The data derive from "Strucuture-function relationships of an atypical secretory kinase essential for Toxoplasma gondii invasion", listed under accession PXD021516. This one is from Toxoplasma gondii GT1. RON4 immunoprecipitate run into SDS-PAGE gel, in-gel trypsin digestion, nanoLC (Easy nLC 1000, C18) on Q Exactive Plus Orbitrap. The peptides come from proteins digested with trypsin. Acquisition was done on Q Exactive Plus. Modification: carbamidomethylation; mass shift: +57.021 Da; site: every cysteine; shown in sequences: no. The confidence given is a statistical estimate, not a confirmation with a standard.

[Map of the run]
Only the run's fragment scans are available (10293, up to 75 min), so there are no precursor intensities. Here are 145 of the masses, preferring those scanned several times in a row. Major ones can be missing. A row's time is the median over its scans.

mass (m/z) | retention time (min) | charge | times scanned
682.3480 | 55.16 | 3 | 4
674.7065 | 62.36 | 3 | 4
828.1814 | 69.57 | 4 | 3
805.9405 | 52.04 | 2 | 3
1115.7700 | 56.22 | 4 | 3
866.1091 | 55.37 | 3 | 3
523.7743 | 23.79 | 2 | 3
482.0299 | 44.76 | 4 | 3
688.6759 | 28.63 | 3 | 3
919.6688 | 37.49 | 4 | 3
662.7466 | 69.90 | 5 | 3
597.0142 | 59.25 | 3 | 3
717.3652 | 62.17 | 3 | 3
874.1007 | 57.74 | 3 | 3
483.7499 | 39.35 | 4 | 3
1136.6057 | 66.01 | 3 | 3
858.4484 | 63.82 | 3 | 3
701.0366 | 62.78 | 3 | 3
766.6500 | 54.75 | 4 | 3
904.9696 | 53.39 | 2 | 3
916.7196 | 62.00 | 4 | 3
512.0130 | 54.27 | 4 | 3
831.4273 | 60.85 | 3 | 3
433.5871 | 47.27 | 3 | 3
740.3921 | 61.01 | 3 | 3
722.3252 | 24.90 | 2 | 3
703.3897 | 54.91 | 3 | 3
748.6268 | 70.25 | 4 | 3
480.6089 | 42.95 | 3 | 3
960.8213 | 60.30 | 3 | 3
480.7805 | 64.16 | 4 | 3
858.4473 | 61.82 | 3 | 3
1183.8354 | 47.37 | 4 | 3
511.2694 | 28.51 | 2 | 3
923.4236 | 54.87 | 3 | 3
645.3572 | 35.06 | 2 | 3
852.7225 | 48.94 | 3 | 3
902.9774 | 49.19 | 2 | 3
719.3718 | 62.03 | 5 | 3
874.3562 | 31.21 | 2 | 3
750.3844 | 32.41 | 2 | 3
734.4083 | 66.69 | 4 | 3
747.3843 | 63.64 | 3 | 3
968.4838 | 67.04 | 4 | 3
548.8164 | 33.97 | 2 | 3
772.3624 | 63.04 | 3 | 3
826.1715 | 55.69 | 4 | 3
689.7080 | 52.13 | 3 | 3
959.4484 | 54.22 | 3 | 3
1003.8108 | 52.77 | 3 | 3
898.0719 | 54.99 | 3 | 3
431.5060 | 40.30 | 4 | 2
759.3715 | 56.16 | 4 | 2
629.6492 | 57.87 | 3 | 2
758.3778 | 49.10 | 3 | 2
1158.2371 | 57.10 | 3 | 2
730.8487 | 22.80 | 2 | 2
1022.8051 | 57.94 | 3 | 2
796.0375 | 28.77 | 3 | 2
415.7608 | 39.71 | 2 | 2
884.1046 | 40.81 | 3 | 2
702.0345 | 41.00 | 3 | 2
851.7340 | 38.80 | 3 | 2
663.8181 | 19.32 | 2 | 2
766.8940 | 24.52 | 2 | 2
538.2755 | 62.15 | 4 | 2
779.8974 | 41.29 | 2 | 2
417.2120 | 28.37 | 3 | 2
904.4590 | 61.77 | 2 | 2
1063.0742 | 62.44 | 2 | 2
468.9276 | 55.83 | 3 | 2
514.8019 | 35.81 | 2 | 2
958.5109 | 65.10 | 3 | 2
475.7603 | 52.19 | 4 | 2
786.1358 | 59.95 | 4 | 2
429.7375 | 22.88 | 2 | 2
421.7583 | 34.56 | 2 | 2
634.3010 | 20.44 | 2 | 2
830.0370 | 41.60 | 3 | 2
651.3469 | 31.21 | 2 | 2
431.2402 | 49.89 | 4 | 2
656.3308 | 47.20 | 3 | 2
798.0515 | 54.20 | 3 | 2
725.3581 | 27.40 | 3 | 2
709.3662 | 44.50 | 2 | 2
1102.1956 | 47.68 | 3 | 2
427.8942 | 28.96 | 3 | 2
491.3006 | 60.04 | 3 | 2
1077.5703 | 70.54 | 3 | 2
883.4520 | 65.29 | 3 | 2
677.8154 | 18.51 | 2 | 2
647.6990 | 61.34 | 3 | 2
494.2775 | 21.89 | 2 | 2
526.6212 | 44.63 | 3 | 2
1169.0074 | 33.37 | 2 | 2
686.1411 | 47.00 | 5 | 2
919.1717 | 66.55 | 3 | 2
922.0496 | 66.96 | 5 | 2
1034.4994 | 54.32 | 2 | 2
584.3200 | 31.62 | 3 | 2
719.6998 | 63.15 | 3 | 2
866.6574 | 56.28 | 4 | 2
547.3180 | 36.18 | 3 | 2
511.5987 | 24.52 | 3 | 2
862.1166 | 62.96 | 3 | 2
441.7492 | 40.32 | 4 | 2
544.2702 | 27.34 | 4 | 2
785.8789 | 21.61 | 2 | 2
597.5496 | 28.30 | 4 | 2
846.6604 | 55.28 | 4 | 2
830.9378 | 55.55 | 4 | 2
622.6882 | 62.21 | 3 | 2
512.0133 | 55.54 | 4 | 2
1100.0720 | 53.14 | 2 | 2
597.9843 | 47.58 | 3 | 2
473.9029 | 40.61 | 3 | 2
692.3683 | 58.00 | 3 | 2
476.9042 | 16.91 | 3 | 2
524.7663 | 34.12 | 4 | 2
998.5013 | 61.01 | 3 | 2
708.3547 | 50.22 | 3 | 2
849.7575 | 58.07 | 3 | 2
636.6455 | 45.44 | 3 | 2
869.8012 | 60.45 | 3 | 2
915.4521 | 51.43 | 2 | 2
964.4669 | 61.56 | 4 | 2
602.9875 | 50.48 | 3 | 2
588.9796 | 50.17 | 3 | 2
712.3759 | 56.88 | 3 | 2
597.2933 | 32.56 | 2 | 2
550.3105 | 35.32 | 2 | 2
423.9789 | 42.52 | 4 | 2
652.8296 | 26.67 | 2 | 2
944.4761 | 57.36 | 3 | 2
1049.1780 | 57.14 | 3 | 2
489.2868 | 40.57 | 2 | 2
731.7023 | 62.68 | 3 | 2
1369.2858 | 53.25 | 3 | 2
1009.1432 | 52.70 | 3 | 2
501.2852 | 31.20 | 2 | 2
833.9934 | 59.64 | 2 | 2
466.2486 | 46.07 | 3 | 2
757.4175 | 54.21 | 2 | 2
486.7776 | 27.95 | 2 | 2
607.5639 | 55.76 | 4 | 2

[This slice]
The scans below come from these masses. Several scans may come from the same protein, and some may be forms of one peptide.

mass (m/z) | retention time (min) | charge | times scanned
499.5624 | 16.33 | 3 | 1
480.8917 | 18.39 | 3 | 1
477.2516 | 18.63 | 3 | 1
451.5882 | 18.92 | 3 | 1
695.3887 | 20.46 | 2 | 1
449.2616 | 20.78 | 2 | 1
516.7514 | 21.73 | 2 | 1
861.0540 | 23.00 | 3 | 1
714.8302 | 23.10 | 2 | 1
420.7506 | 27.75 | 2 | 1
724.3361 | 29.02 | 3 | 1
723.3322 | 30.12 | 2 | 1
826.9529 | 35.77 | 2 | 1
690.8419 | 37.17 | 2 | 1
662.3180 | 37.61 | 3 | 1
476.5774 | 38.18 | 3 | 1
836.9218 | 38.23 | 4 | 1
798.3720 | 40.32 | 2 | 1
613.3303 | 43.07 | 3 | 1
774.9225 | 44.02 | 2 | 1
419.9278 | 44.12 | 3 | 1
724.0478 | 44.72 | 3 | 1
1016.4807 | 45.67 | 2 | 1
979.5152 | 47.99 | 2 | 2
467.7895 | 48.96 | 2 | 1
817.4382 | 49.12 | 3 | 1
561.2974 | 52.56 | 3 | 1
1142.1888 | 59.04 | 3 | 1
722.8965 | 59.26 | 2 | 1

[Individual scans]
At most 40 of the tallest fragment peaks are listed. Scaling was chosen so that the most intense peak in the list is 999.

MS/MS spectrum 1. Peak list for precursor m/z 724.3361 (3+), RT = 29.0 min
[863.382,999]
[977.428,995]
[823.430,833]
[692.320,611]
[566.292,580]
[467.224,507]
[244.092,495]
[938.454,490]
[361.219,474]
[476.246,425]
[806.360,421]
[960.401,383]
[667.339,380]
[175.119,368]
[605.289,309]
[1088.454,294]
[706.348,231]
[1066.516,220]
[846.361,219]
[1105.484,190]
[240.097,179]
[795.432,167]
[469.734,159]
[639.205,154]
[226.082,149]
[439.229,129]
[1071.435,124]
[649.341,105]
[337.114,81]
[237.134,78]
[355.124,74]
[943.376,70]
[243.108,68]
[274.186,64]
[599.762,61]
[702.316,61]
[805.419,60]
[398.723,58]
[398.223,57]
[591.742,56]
Suggested sequence: DTLHVTGVDQQNGNSEDSVR
Match confidence: 99%
Source protein: Chorismate synthase (AROC, O02607)
Annotation: y1 = 175.119, HV internal = 237.134, QN internal = 243.108, DQ internal = 244.092, y2 = 274.186, y3 = 361.219, a4 = 439.229, b4 = 467.224, b9++ = 469.734, y4 = 476.246, b5 = 566.292, y5 = 605.289, b6 = 667.339, y6 = 692.320, b7-H2O = 706.348, a8 = 795.432, b8-H2O = 805.419, y7 = 806.360, b8 = 823.430, y8-NH3 = 846.361, y8 = 863.382, b9 = 938.454, y9-NH3 = 960.401, y9 = 977.428, b10 = 1066.516, y10-NH3 = 1088.454, y10 = 1105.484

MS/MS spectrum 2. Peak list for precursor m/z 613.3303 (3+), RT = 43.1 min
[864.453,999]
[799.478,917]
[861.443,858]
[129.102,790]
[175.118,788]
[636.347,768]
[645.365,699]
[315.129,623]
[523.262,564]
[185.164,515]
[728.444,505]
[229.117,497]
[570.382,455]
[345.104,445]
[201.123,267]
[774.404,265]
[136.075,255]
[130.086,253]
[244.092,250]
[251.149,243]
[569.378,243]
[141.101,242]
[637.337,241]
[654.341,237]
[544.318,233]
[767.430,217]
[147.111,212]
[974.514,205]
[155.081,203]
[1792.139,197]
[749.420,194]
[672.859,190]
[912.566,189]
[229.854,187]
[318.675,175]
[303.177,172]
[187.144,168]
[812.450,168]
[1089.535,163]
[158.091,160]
Suggested sequence: HSQVALLDISETQLQR
Match confidence: 99%
Source protein: 3-hydroxyacyl-CoA dehydrogenase, NAD binding domain-containing protein (TGGT1_232090, S7V3D5)
Annotation: y1-NH3 = 158.091, y1 = 175.118, IS internal = 201.123, LD internal = 229.117, y2 = 303.177, b6++ = 318.675, b5 = 523.262, y4 = 544.318, b6 = 636.347, y5 = 645.365, b7 = 749.420, y6 = 774.404, y7 = 861.443, b8 = 864.453, y8 = 974.514, y9 = 1089.535

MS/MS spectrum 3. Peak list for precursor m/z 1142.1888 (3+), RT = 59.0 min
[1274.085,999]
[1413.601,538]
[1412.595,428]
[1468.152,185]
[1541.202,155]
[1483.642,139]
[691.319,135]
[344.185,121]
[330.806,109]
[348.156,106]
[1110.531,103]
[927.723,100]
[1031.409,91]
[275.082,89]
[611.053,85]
Suggested sequence: TEIFCGGLPYSTTESELKELFESDCGPTTR
Match confidence: 60%
Source protein: RNA recognition motif-containing protein (TGGT1_291930, S7W432), if the peptide is right
Annotation: CGG internal = 275.082, b3 = 344.185, PYS internal = 348.156, y6 = 691.319, y22++ = 1274.085, y27++ = 1541.202

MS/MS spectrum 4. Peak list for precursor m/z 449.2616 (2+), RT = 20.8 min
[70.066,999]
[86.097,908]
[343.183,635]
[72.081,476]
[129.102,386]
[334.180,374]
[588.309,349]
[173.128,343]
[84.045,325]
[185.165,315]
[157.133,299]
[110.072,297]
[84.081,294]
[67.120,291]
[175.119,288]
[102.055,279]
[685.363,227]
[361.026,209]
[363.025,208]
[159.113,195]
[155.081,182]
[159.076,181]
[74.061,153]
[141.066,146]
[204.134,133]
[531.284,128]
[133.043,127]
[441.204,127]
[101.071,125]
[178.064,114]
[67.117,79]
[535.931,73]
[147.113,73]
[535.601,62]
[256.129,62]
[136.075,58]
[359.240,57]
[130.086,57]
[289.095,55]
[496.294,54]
Suggested sequence: LVPGTSPAR
Match confidence: 98%
Source protein: Phospholipase, patatin family protein (TGGT1_212130, S7UWG7)
Annotation: immonium P = 70.066, immonium V = 72.081, immonium T = 74.061, immonium L/I = 86.097, GT-H2O internal = 141.066, PG internal = 155.081, GT internal = 159.076, y1 = 175.119, a2 = 185.165, PGT internal = 256.129, y7-H2O++ = 334.180, y7++ = 343.183, y5 = 531.284, y6 = 588.309, y7 = 685.363

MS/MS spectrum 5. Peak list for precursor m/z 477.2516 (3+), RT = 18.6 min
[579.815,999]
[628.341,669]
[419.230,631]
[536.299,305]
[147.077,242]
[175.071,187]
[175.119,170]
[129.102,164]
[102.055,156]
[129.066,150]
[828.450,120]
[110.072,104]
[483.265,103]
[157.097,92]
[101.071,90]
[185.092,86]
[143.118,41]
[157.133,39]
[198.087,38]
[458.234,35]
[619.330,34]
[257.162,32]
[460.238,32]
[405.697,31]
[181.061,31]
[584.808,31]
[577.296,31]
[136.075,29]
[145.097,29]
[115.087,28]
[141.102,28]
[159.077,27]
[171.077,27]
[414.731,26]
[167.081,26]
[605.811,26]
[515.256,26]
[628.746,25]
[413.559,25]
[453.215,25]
Suggested sequence: SSPSSRPPSSSVVR
Match confidence: 90%
Source protein: Putative autophagy-related protein 7 atg7 (TGGT1_229690, S7V2J5)
Annotation: a2 = 147.077, SP-CO internal = 157.097, SP-H2O internal = 167.081, b2 = 175.071, y1 = 175.119, SP internal = 185.092, y2-NH3 = 257.162, y8++ = 414.731, y12+++ = 419.230, y10++ = 536.299, y11++ = 579.815, y12-H2O++ = 619.330, y12++ = 628.341, y8 = 828.450

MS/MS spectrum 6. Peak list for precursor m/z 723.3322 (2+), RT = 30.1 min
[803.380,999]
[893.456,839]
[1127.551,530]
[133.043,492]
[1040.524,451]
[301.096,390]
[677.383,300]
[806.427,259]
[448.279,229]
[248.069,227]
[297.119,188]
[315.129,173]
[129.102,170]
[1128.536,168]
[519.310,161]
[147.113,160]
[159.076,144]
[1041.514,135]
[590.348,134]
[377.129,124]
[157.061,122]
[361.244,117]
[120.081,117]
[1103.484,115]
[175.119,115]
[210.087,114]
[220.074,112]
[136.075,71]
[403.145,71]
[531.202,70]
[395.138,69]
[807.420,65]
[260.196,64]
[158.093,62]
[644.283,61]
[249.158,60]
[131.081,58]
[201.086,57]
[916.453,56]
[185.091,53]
Suggested sequence: ASCSFSESAASTIK
Match confidence: 99%
Source protein: Chorismate synthase (AROC, O02607)
Annotation: immonium F = 120.081, y1-H2O = 129.102, a2 = 131.081, immonium C(cam) = 133.043, y1 = 147.113, b2 = 159.076, SC-CO internal = 220.074, SC internal = 248.069, y2 = 260.196, b3-H2O = 301.096, y3 = 361.244, CSF-H2O internal = 377.129, CSF internal = 395.138, y4 = 448.279, y5 = 519.310, y6 = 590.348, y7 = 677.383, y8 = 806.427, y9 = 893.456, y10 = 1040.524, y11 = 1127.551

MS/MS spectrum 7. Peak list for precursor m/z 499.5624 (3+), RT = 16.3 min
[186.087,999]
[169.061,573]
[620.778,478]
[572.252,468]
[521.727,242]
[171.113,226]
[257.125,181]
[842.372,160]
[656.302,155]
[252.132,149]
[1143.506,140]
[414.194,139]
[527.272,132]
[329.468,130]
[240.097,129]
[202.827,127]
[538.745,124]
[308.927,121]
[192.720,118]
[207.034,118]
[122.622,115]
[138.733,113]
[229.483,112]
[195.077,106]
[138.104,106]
Suggested sequence: GQAPTAEDAEHQSR
Match confidence: 99%
Source protein: Transcription initiation factor IIF subunit alpha (TGGT1_289950, A0A125YMN9)
Annotation: b2-NH3 = 169.061, b2 = 186.087, b3-NH3 = 240.097, b3 = 257.125, y9++ = 521.727, y4 = 527.272, y10++ = 572.252, y11++ = 620.778, y5 = 656.302, y7 = 842.372, y10 = 1143.506

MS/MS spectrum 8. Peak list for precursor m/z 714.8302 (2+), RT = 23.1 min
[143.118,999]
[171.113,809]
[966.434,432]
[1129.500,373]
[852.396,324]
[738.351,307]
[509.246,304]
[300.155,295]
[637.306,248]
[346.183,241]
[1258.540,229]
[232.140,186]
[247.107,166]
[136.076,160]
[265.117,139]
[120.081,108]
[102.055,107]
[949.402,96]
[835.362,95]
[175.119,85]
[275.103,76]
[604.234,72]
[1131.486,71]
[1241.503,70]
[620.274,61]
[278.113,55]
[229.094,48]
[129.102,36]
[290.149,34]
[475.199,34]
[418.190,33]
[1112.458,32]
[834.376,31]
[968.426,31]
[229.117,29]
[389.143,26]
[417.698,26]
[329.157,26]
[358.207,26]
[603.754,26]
Suggested sequence: AVEYNNTQYNGR
Match confidence: 99%
Source protein: RNA recognition motif-containing protein (TGGT1_291930, S7W432)
Annotation: immonium E = 102.055, immonium Y = 136.076, a2 = 143.118, b2 = 171.113, y1 = 175.119, NN internal = 229.094, VE internal = 229.117, y2 = 232.140, YN internal = 278.113, b3 = 300.155, y3-NH3 = 329.157, y3 = 346.183, y7-H2O++ = 417.698, y7-NH3++ = 418.190, y4 = 509.246, y5-NH3 = 620.274, y5 = 637.306, y6 = 738.351, y7-H2O = 834.376, y7-NH3 = 835.362, y7 = 852.396, y8-NH3 = 949.402, y8 = 966.434, y9 = 1129.500, y10 = 1258.540

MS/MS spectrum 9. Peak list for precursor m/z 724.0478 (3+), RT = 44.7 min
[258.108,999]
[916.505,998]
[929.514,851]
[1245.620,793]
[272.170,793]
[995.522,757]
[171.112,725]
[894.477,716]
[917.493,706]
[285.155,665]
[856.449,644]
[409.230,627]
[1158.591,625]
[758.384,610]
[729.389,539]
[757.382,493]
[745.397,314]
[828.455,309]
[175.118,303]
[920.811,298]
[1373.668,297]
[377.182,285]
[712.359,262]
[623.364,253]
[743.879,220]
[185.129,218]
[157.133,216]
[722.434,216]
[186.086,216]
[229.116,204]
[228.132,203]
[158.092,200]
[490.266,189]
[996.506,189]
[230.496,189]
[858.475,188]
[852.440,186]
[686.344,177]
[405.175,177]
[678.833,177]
Suggested sequence: GINAGSLALQSYTGDVTLHPR
Match confidence: 99%
Source protein: Phospholipase, patatin family protein (TGGT1_212130, S7UWG7)
Annotation: LA-CO internal = 157.133, y1-NH3 = 158.092, b2 = 171.112, y1 = 175.118, LA internal = 185.129, NA internal = 186.086, IN internal = 228.132, y2 = 272.170, b3 = 285.155, y3 = 409.230, y5 = 623.364, y12-NH3++ = 678.833, y6 = 722.434, y13++ = 743.879, y8 = 894.477, y9 = 995.522, y10 = 1158.591, y11 = 1245.620, y12 = 1373.668

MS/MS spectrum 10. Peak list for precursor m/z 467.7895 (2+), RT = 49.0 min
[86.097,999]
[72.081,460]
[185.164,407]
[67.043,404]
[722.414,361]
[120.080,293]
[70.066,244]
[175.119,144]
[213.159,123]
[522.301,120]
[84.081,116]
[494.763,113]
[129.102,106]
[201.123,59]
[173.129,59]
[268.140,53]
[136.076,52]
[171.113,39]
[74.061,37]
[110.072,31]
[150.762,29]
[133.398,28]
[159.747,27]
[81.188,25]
Suggested sequence: VLSLLSFR
Match confidence: 80%
Source protein: Putative autophagy-related protein 7 atg7 (TGGT1_229690, S7V2J5), if the peptide is right
Annotation: immonium V = 72.081, immonium L/I = 86.097, immonium F = 120.080, LS-CO internal = 173.129, y1 = 175.119, a2 = 185.164, LS internal = 201.123, b2 = 213.159, y4 = 522.301, y6 = 722.414

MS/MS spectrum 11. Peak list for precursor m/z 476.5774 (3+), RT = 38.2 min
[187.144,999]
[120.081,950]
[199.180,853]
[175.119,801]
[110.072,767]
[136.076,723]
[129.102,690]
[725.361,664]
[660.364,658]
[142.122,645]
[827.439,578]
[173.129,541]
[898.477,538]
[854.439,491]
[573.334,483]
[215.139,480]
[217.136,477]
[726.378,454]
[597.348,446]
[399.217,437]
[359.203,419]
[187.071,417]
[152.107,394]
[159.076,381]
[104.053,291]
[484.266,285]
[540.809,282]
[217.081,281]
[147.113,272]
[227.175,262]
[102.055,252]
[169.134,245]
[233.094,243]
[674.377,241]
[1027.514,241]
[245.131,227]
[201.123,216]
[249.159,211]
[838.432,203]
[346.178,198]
Suggested sequence: LTDAEATEFFKR
Match confidence: 99%
Source protein: 3-hydroxyacyl-CoA dehydrogenase, NAD binding domain-containing protein (TGGT1_232090, S7V3D5)
Annotation: immonium E = 102.055, immonium F = 120.081, y1 = 175.119, a2 = 187.144, b2 = 215.139, y4 = 597.348, y6 = 827.439, y7 = 898.477, y8 = 1027.514
Apparently also in the isolation window: LTMLLGHSTLPSR, 3+, precursor 475.94. Ions: b3 = 346.178, y3 = 359.203, y5 = 573.334, y6 = 660.364

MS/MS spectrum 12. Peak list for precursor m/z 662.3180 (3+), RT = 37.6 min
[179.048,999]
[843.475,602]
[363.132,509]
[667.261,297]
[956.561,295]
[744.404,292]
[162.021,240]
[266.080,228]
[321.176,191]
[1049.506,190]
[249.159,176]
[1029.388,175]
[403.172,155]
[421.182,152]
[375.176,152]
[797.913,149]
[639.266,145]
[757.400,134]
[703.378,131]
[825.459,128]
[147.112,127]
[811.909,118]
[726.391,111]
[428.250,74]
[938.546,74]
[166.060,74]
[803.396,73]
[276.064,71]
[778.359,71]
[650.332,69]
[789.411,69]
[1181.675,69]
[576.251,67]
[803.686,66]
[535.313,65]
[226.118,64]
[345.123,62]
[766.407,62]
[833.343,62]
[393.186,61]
Suggested sequence: EGPHPLLVLPQHSGCPSC
Match confidence: 99%
Source protein: Chorismate synthase (AROC, O02607)
Annotation: y1 = 179.048, PQ internal = 226.118, y2 = 266.080, y3-H2O = 345.123, y3 = 363.132, a4 = 393.186, b4-H2O = 403.172, b4 = 421.182, PQHSGC internal = 667.261, b13++ = 703.378, b7-H2O = 726.391, b7 = 744.404, b15-NH3++ = 803.396, b15++ = 811.909, b8-H2O = 825.459, b8 = 843.475, b9-H2O = 938.546, b9 = 956.561, y9 = 1029.388, b11 = 1181.675

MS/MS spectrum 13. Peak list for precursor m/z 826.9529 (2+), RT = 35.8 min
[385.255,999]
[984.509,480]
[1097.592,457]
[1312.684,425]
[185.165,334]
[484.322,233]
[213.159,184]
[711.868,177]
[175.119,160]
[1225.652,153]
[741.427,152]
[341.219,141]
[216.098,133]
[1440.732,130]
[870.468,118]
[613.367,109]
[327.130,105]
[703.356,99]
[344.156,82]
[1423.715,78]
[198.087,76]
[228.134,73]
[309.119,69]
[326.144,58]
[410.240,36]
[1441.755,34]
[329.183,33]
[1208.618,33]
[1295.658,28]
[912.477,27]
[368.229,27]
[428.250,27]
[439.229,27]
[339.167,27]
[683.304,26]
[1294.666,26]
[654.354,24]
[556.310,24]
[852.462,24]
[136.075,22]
Suggested sequence: LVQSQLNEQEVPLR
Match confidence: 99%
Source protein: Uncharacterized protein (TGGT1_266080, S7VW43)
Annotation: y1 = 175.119, a2 = 185.165, QS-H2O internal = 198.087, b2 = 213.159, QS internal = 216.098, VQ internal = 228.134, QSQ-H2O internal = 326.144, SQL internal = 329.183, b3 = 341.219, QSQ internal = 344.156, y3-NH3 = 368.229, y3 = 385.255, b4-H2O = 410.240, b4 = 428.250, y4 = 484.322, b5 = 556.310, y5 = 613.367, y12-H2O++ = 711.868, y6 = 741.427, y7-H2O = 852.462, y7 = 870.468, b8 = 912.477, y8 = 984.509, y9 = 1097.592, y10-NH3 = 1208.618, y10 = 1225.652, y11-H2O = 1294.666, y11-NH3 = 1295.658, y11 = 1312.684, y12-NH3 = 1423.715, y12 = 1440.732

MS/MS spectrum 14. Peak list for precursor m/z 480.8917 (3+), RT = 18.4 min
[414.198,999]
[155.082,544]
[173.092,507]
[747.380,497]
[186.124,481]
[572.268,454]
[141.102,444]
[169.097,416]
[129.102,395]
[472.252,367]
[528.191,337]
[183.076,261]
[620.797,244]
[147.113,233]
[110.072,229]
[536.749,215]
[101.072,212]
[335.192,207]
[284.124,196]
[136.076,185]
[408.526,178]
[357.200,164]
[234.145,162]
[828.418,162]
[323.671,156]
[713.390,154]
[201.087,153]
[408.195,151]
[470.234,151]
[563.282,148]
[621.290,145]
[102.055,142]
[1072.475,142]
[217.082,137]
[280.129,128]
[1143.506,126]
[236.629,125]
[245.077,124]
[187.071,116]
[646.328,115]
Suggested sequence: EAPADEDLQHTSK
Match confidence: 99%
Source protein: RNA recognition motif-containing protein (TGGT1_291930, S7W432)
Annotation: immonium Q = 101.072, a1 = 102.055, immonium H = 110.072, y1-H2O = 129.102, AP-CO internal = 141.102, y1 = 147.113, AP internal = 169.097, a2 = 173.092, b2-H2O = 183.076, AD internal = 187.071, b2 = 201.087, DE-CO internal = 217.082, y2 = 234.145, y4++ = 236.629, DE internal = 245.077, b3-H2O = 280.129, PAD internal = 284.124, y3 = 335.192, y6++ = 357.200, y11+++ = 414.198, y8-H2O++ = 470.234, y4 = 472.252, PADED internal = 528.191, y9++ = 536.749, y10++ = 572.268, y11++ = 620.797, y6 = 713.390, y7 = 828.418, y9 = 1072.475

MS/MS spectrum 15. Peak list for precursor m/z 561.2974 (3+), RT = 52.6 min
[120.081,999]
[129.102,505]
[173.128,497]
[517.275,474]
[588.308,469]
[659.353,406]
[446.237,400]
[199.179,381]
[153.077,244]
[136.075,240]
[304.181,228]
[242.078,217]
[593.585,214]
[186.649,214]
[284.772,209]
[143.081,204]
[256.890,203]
Suggested sequence: LLEGPLEAAEAAAEAAR
Match confidence: 90%
Source protein: Putative adenylosuccinate lyase (TGGT1_277760, S7W8K0)
Annotation: a2 = 199.179, y4 = 446.237, y5 = 517.275, y6 = 588.308, y7 = 659.353

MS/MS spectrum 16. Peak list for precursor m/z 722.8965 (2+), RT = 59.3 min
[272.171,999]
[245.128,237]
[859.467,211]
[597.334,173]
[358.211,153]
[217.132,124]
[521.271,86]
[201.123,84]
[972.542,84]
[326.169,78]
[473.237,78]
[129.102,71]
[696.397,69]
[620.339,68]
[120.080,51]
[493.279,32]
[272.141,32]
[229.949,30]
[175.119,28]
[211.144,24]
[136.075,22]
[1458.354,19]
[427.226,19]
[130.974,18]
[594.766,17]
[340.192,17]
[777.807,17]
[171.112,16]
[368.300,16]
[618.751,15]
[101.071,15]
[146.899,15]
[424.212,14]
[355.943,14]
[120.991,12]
Suggested sequence: DLPFLYVPLDPR
Match confidence: 99%
Source protein: Choline transporter-like protein (TGGT1_220930, A0A125YM44)
Annotation: immonium F = 120.080, immonium Y = 136.075, y1 = 175.119, a2 = 201.123, LP internal = 211.144, PF-CO internal = 217.132, PF internal = 245.128, y2 = 272.171, b3 = 326.169, y6-NH3++ = 340.192, LPF internal = 358.211, b4 = 473.237, PFLY internal = 521.271, y5 = 597.334, PFLYV internal = 620.339, y6 = 696.397, y7 = 859.467, y8 = 972.542

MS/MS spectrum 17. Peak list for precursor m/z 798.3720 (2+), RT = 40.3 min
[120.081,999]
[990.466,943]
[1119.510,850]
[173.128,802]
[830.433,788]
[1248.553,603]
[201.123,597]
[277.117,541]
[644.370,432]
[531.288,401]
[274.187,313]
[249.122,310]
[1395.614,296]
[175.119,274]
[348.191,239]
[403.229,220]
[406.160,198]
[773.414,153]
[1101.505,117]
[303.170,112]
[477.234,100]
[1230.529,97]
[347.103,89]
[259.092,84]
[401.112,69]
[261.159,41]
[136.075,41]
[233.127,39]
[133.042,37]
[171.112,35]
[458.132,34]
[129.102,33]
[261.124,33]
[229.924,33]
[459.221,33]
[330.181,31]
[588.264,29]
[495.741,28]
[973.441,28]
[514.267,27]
Suggested sequence: SLFEECGEIQEVR
Match confidence: 99%
Source protein: RNA recognition motif-containing protein (TGGT1_291930, S7W432)
Annotation: immonium F = 120.081, immonium C(cam) = 133.042, a2 = 173.128, y1 = 175.119, b2 = 201.123, FE-CO internal = 249.122, EE internal = 259.092, LF internal = 261.159, y2 = 274.187, FE internal = 277.117, b3-H2O = 330.181, ECG internal = 347.103, b3 = 348.191, y3 = 403.229, FEE internal = 406.160, b4-H2O = 459.221, b4 = 477.234, y8++ = 495.741, y4 = 531.288, b5-H2O = 588.264, y5 = 644.370, y6 = 773.414, y7 = 830.433, y8-NH3 = 973.441, y8 = 990.466, y9-H2O = 1101.505, y9 = 1119.510, y10-H2O = 1230.529, y10 = 1248.553, y11 = 1395.614

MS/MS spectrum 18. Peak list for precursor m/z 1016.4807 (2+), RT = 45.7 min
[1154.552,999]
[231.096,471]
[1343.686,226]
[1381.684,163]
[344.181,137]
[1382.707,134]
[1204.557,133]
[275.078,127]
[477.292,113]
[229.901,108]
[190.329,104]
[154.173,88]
Suggested sequence: TEIFCGGLPYSTTESELK
Match confidence: 60%
Source protein: RNA recognition motif-containing protein (TGGT1_291930, S7W432), if the peptide is right
Annotation: b2 = 231.096, b3 = 344.181, y10 = 1154.552, y13 = 1381.684

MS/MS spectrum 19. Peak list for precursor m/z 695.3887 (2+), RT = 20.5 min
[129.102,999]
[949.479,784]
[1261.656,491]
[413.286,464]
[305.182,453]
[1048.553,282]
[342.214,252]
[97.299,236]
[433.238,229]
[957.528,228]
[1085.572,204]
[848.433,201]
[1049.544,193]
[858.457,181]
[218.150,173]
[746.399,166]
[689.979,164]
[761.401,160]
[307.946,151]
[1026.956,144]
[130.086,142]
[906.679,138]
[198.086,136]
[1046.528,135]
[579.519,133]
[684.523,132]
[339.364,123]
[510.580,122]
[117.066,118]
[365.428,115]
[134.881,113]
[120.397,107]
Suggested sequence: KGGVVTSASAVQSAK
Match confidence: 99%
Source protein: RNA recognition motif-containing protein (TGGT1_291930, S7W432)
Annotation: y1-H2O = 129.102, y1-NH3 = 130.086, y2 = 218.150, y3 = 305.182, b4 = 342.214, y4 = 433.238, y8 = 761.401, y9 = 848.433, b10 = 858.457, y10 = 949.479, b11 = 957.528, y11 = 1048.553, b12 = 1085.572, y14 = 1261.656

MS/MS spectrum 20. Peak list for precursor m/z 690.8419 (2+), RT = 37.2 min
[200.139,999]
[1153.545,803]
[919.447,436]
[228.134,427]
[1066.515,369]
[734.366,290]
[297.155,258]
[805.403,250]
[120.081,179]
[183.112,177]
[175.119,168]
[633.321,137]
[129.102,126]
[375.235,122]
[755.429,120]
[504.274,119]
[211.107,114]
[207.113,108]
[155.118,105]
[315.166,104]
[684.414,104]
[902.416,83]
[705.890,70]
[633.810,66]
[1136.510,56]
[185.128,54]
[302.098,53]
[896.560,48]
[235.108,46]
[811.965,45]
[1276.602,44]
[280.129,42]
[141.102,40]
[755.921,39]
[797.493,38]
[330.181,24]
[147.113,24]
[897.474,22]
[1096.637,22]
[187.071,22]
Suggested sequence: NLSFNATEESIR
Match confidence: 99%
Source protein: RNA recognition motif-containing protein (TGGT1_291930, S7W432)
Annotation: immonium F = 120.081, y1 = 175.119, a2 = 200.139, SF-CO internal = 207.113, b2-NH3 = 211.107, b2 = 228.134, SF internal = 235.108, b3-H2O = 297.155, b3 = 315.166, y3 = 375.235, y4 = 504.274, y5 = 633.321, y6 = 734.366, y7 = 805.403, y8-NH3 = 902.416, y8 = 919.447, y9 = 1066.515, y10-NH3 = 1136.510, y10 = 1153.545

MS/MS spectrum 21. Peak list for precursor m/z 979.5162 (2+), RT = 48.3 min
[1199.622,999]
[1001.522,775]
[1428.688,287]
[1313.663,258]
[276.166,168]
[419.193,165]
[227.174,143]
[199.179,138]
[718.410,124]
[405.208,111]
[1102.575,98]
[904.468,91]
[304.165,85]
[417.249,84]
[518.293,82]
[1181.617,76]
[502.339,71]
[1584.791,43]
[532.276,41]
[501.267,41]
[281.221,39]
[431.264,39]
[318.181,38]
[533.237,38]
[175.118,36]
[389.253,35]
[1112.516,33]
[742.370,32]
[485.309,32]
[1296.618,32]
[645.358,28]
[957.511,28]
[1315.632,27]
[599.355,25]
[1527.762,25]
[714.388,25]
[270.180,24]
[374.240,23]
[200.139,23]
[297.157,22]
Suggested sequence: LLFGVDNPTPGETVIETR
Match confidence: 99%
Source protein: Chorismate synthase (AROC, O02607)
Annotation: y1 = 175.118, a2 = 199.179, b2 = 227.174, y2 = 276.166, FGV internal = 304.165, LFG internal = 318.181, b3 = 374.240, y3 = 405.208, LFGV internal = 417.249, FGVD internal = 419.193, b4 = 431.264, y9++ = 501.267, y4 = 518.293, y5-H2O = 599.355, b6 = 645.358, y6 = 718.410, b7-NH3 = 742.370, y8 = 904.468, b9 = 957.511, y9 = 1001.522, y10 = 1102.575, y11-H2O = 1181.617, y11 = 1199.622, y12-NH3 = 1296.618, y12 = 1313.663, y13 = 1428.688, y14 = 1527.762, y15 = 1584.791

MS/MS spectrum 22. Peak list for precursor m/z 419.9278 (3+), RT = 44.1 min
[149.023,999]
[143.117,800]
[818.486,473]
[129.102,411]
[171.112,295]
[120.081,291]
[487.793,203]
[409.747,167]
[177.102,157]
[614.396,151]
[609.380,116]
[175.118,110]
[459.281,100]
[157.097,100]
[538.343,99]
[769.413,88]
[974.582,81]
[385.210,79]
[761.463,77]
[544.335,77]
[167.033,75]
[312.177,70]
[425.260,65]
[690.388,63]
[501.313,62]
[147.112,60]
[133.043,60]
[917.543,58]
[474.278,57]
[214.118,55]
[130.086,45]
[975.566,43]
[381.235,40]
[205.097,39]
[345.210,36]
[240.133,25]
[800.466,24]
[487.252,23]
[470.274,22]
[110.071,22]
Suggested sequence: GLLGVGFLRPTK
Match confidence: 99%
Source protein: Transmembrane protein (TGGT1_310360, A0A125YSI9)
Annotation: immonium F = 120.081, y1-H2O = 129.102, y1-NH3 = 130.086, a2 = 143.117, y1 = 147.112, GV internal = 157.097, b2 = 171.112, GF-CO internal = 177.102, GF internal = 205.097, GVG internal = 214.118, y3 = 345.210, y6++ = 381.235, y7++ = 409.747, y8++ = 459.281, GFLR internal = 474.278, y9++ = 487.793, y4 = 501.313, y10++ = 544.335, y5 = 614.396, y6 = 761.463, y7 = 818.486, y9 = 974.582

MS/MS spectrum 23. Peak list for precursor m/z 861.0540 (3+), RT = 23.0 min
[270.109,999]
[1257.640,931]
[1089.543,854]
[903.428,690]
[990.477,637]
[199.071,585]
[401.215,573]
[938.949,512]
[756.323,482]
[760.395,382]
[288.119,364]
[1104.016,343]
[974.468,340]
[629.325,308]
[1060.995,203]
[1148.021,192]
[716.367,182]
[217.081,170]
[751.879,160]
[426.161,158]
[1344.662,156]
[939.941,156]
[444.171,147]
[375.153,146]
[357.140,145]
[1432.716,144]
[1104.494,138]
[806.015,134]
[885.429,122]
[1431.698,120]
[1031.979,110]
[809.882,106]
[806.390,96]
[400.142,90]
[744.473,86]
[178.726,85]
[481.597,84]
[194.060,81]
Suggested sequence: DTASSGDAASTDASSPAVTEGSSKPER
Match confidence: 99%
Source protein: Transmembrane protein (TGGT1_223600, S7W4W0)
Annotation: b2-H2O = 199.071, b2 = 217.081, b3-H2O = 270.109, b3 = 288.119, b4-H2O = 357.140, b4 = 375.153, y3 = 401.215, b5-H2O = 444.171, y12++ = 629.325, y14++ = 716.367, y15++ = 751.879, y7 = 760.395, y18++ = 903.428, y19++ = 938.949, y20++ = 974.468, y9 = 990.477, y21++ = 1031.979, y10 = 1089.543, y23++ = 1104.016, y12 = 1257.640, y13 = 1344.662, y14 = 1431.698

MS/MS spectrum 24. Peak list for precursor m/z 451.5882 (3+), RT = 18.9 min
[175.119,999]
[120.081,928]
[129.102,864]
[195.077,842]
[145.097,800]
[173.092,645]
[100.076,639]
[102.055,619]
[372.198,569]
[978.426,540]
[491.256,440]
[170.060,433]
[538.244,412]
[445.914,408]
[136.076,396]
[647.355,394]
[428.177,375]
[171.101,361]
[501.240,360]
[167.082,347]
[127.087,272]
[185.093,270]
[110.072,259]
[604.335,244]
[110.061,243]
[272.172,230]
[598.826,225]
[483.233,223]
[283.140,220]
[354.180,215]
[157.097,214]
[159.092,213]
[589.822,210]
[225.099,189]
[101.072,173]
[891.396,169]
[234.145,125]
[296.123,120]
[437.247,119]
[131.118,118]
Suggested sequence: RRPGQGPLSTQR
Match confidence: 90%
Source protein: Chorismate synthase (AROC, O02607)
Annotation: immonium Q = 101.072, y1 = 175.119, b4++ = 234.145, precursor-NH3+++ = 445.914, y4 = 491.256, b11++ = 589.822, y11++ = 598.826, y5 = 604.335

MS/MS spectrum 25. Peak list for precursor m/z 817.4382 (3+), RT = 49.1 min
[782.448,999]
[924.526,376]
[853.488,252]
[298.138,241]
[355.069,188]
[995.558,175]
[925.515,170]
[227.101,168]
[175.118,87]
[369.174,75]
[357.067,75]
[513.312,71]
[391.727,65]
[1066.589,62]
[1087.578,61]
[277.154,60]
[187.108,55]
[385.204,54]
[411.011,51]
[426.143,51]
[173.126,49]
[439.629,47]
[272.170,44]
Suggested sequence: AALEFTGLGVGAPEAAAAAPTAVAAPR
Match confidence: 90%
Source protein: Phospholipase, patatin family protein (TGGT1_212130, S7UWG7)
Annotation: y1 = 175.118, PE internal = 227.101, y2 = 272.170, APE internal = 298.138, APEA internal = 369.174, b4 = 385.204, y8++ = 391.727, y5 = 513.312, y8 = 782.448, y9 = 853.488, y10 = 924.526, y11 = 995.558, y12 = 1066.589, b12 = 1087.578

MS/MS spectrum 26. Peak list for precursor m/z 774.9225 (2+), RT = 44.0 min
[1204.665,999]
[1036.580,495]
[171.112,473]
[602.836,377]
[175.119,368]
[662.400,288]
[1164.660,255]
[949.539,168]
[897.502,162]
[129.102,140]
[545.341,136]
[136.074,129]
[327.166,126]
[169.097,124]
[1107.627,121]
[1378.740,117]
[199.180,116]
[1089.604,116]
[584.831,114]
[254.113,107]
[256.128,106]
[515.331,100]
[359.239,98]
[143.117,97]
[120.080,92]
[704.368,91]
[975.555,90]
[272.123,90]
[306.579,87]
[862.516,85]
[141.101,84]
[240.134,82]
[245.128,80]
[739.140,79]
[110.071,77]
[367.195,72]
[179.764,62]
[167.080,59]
Suggested sequence: VASSPASSTVFGVALR
Match confidence: 99%
Source protein: Putative autophagy-related protein 7 atg7 (TGGT1_229690, S7V2J5)
Annotation: immonium F = 120.080, PA-CO internal = 141.101, a2 = 143.117, PA internal = 169.097, b2 = 171.112, y1 = 175.119, b3-H2O = 240.134, SSP-H2O internal = 254.113, SPA internal = 256.128, SSP internal = 272.123, b4-H2O = 327.166, y3 = 359.239, y5 = 515.331, y12++ = 602.836, y6 = 662.400, y8 = 862.516, y9 = 949.539, y10 = 1036.580, y11-H2O = 1089.604, y11 = 1107.627, y12 = 1204.665, y14 = 1378.740

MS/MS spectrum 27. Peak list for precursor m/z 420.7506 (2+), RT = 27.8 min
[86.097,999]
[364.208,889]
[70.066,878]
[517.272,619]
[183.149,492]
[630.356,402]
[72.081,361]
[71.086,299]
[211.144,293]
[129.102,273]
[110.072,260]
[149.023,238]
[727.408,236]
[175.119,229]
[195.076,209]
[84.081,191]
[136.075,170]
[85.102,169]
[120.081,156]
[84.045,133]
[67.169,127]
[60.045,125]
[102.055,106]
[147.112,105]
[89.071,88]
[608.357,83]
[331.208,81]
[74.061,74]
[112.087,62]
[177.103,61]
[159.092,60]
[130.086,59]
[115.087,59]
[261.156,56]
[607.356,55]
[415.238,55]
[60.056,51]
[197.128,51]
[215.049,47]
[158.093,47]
Suggested sequence: IPLGEGVR
Match confidence: 98%
Source protein: Chorismate synthase (AROC, O02607)
Annotation: immonium P = 70.066, immonium V = 72.081, immonium E-H2O = 84.045, immonium L/I = 86.097, immonium E = 102.055, immonium R-NH3 = 112.087, y1-NH3 = 158.093, y1 = 175.119, a2 = 183.149, b2 = 211.144, y3 = 331.208, y7++ = 364.208, y5 = 517.272, y6 = 630.356, y7 = 727.408

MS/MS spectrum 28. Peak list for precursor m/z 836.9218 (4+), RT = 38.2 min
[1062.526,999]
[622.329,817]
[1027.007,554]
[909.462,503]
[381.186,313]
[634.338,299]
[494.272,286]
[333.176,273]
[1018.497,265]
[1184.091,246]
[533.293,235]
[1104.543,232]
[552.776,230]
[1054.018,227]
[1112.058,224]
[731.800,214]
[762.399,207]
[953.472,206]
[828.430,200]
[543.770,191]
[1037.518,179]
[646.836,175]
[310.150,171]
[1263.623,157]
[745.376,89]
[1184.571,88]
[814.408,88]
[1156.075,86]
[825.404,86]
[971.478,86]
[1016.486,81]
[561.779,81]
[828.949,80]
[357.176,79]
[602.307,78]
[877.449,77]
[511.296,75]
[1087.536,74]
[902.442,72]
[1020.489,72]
Suggested sequence: ATHALQPTGTGSVAFTRPGQGSNAQFQTSLADK
Match confidence: 99%
Source protein: Transmembrane protein (TGGT1_310360, A0A125YSI9)
Annotation: b3 = 310.150, y3 = 333.176, PTGT internal = 357.176, b4 = 381.186, b5 = 494.272, y5 = 533.293, b12-H2O++ = 552.776, b12++ = 561.779, y17+++ = 602.307, b6 = 622.329, y6 = 634.338, b14++ = 646.836, y7-NH3 = 745.376, y7 = 762.399, b9 = 877.449, y8 = 909.462, y18++ = 953.472, b11-NH3 = 1018.497, y9-NH3 = 1020.489, y19++ = 1027.007, y9 = 1037.518, y20-NH3++ = 1054.018, y20++ = 1062.526, b12-H2O = 1104.543, y21++ = 1112.058, y23++ = 1184.091

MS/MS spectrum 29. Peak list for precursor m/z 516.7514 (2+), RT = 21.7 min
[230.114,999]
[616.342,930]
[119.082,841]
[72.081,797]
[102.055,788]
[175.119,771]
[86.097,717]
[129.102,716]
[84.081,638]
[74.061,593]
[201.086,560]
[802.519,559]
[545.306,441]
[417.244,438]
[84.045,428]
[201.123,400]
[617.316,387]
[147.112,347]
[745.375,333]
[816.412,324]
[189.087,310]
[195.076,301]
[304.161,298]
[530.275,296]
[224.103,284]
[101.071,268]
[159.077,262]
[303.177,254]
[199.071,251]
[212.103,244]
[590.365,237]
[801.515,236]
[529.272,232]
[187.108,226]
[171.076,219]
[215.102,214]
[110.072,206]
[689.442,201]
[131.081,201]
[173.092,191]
Suggested sequence: ESAEAQLER
Match confidence: 99%
Source protein: GPN-loop GTPase (TGGT1_285720, S7UN15)
Annotation: immonium E-H2O = 84.045, immonium L/I = 86.097, immonium Q = 101.071, a1 = 102.055, y1 = 175.119, a2 = 189.087, b2-H2O = 199.071, y2 = 304.161, y3 = 417.244, y4 = 545.306, y5 = 616.342, y6 = 745.375, y7 = 816.412

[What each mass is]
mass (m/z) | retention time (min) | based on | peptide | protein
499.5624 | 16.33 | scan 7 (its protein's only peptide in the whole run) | GQAPTAEDAEHQSR | Transcription initiation factor IIF subunit alpha (A0A125YMN9) (rests on one peptide)
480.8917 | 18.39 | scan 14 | EAPADEDLQHTSK | RNA recognition motif-containing protein (S7W432)
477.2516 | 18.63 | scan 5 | SSPSSRPPSSSVVR | Putative autophagy-related protein 7 atg7 (S7V2J5)
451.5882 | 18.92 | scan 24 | RRPGQGPLSTQR | AROC
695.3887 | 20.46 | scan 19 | KGGVVTSASAVQSAK | RNA recognition motif-containing protein (S7W432)
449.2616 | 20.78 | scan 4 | LVPGTSPAR | Phospholipase, patatin family protein (S7UWG7)
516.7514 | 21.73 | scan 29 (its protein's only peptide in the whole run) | ESAEAQLER | GPN-loop GTPase (S7UN15) (rests on one peptide)
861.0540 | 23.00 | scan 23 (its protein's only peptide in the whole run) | DTASSGDAASTDASSPAVTEGSSKPER | Transmembrane protein (S7W4W0) (rests on one peptide)
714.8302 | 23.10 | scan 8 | AVEYNNTQYNGR | RNA recognition motif-containing protein (S7W432)
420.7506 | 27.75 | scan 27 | IPLGEGVR | AROC
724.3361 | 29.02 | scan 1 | DTLHVTGVDQQNGNSEDSVR | AROC
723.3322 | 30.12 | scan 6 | ASCSFSESAASTIK | AROC
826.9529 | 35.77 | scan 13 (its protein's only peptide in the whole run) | LVQSQLNEQEVPLR | Uncharacterized protein (S7VW43) (rests on one peptide)
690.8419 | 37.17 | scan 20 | NLSFNATEESIR | RNA recognition motif-containing protein (S7W432)
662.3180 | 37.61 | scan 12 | EGPHPLLVLPQHSGCPSC | AROC
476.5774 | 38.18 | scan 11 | LTDAEATEFFKR | 3-hydroxyacyl-CoA dehydrogenase, NAD binding domain-containing protein (S7V3D5)
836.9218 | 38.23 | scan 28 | ATHALQPTGTGSVAFTRPGQGSNAQFQTSLADK | Transmembrane protein (A0A125YSI9)
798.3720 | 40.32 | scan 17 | SLFEECGEIQEVR | RNA recognition motif-containing protein (S7W432)
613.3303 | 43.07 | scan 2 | HSQVALLDISETQLQR | 3-hydroxyacyl-CoA dehydrogenase, NAD binding domain-containing protein (S7V3D5)
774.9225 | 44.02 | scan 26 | VASSPASSTVFGVALR | Putative autophagy-related protein 7 atg7 (S7V2J5)
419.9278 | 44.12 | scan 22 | GLLGVGFLRPTK | Transmembrane protein (A0A125YSI9)
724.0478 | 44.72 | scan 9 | GINAGSLALQSYTGDVTLHPR | Phospholipase, patatin family protein (S7UWG7)
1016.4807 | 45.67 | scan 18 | TEIFCGGLPYSTTESELK (uncertain) | RNA recognition motif-containing protein (S7W432), if the peptide is right
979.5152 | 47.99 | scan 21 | LLFGVDNPTPGETVIETR | AROC
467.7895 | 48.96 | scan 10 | VLSLLSFR (uncertain) | Putative autophagy-related protein 7 atg7 (S7V2J5), if the peptide is right
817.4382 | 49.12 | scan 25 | AALEFTGLGVGAPEAAAAAPTAVAAPR | Phospholipase, patatin family protein (S7UWG7)
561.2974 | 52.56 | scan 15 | LLEGPLEAAEAAAEAAR | Putative adenylosuccinate lyase (S7W8K0)
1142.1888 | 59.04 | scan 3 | TEIFCGGLPYSTTESELKELFESDCGPTTR (uncertain) | RNA recognition motif-containing protein (S7W432), if the peptide is right
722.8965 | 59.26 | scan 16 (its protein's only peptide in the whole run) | DLPFLYVPLDPR | Choline transporter-like protein (A0A125YM44) (rests on one peptide)

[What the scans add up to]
- Scans 1, 6, 12, 21, 24 and 27: 6 peptides of Chorismate synthase (AROC, O02607). These scans cover residues 46-57, 222-239, 329-342, 381-400, 426-433 and 519-536 of its 536 residues.
- Scans 2 and 11: 2 peptides of 3-hydroxyacyl-CoA dehydrogenase, NAD binding domain-containing protein (TGGT1_232090, S7V3D5). These scans cover residues 159-174 and 192-203 of its 509 residues.
- Scans 4, 9 and 25: 3 peptides of Phospholipase, patatin family protein (TGGT1_212130, S7UWG7). These scans cover residues 289-315, 323-331 and 901-921 of its 994 residues.
- Scans 5 and 26: 2 peptides of Putative autophagy-related protein 7 atg7 (TGGT1_229690, S7V2J5). These scans cover residues 267-280 and 879-894 of its 1332 residues. Scan 10 may belong here too.
- Scans 8, 14, 17, 19 and 20: 5 peptides of RNA recognition motif-containing protein (TGGT1_291930, S7W432). These scans cover residues 79-93, 408-420, 496-507 and 564-588 of its 705 residues. Scans 3 and 18 may belong here too.
- Scans 22 and 28: 2 peptides of Transmembrane protein (TGGT1_310360, A0A125YSI9). These scans cover residues 92-124 and 127-138 of its 224 residues.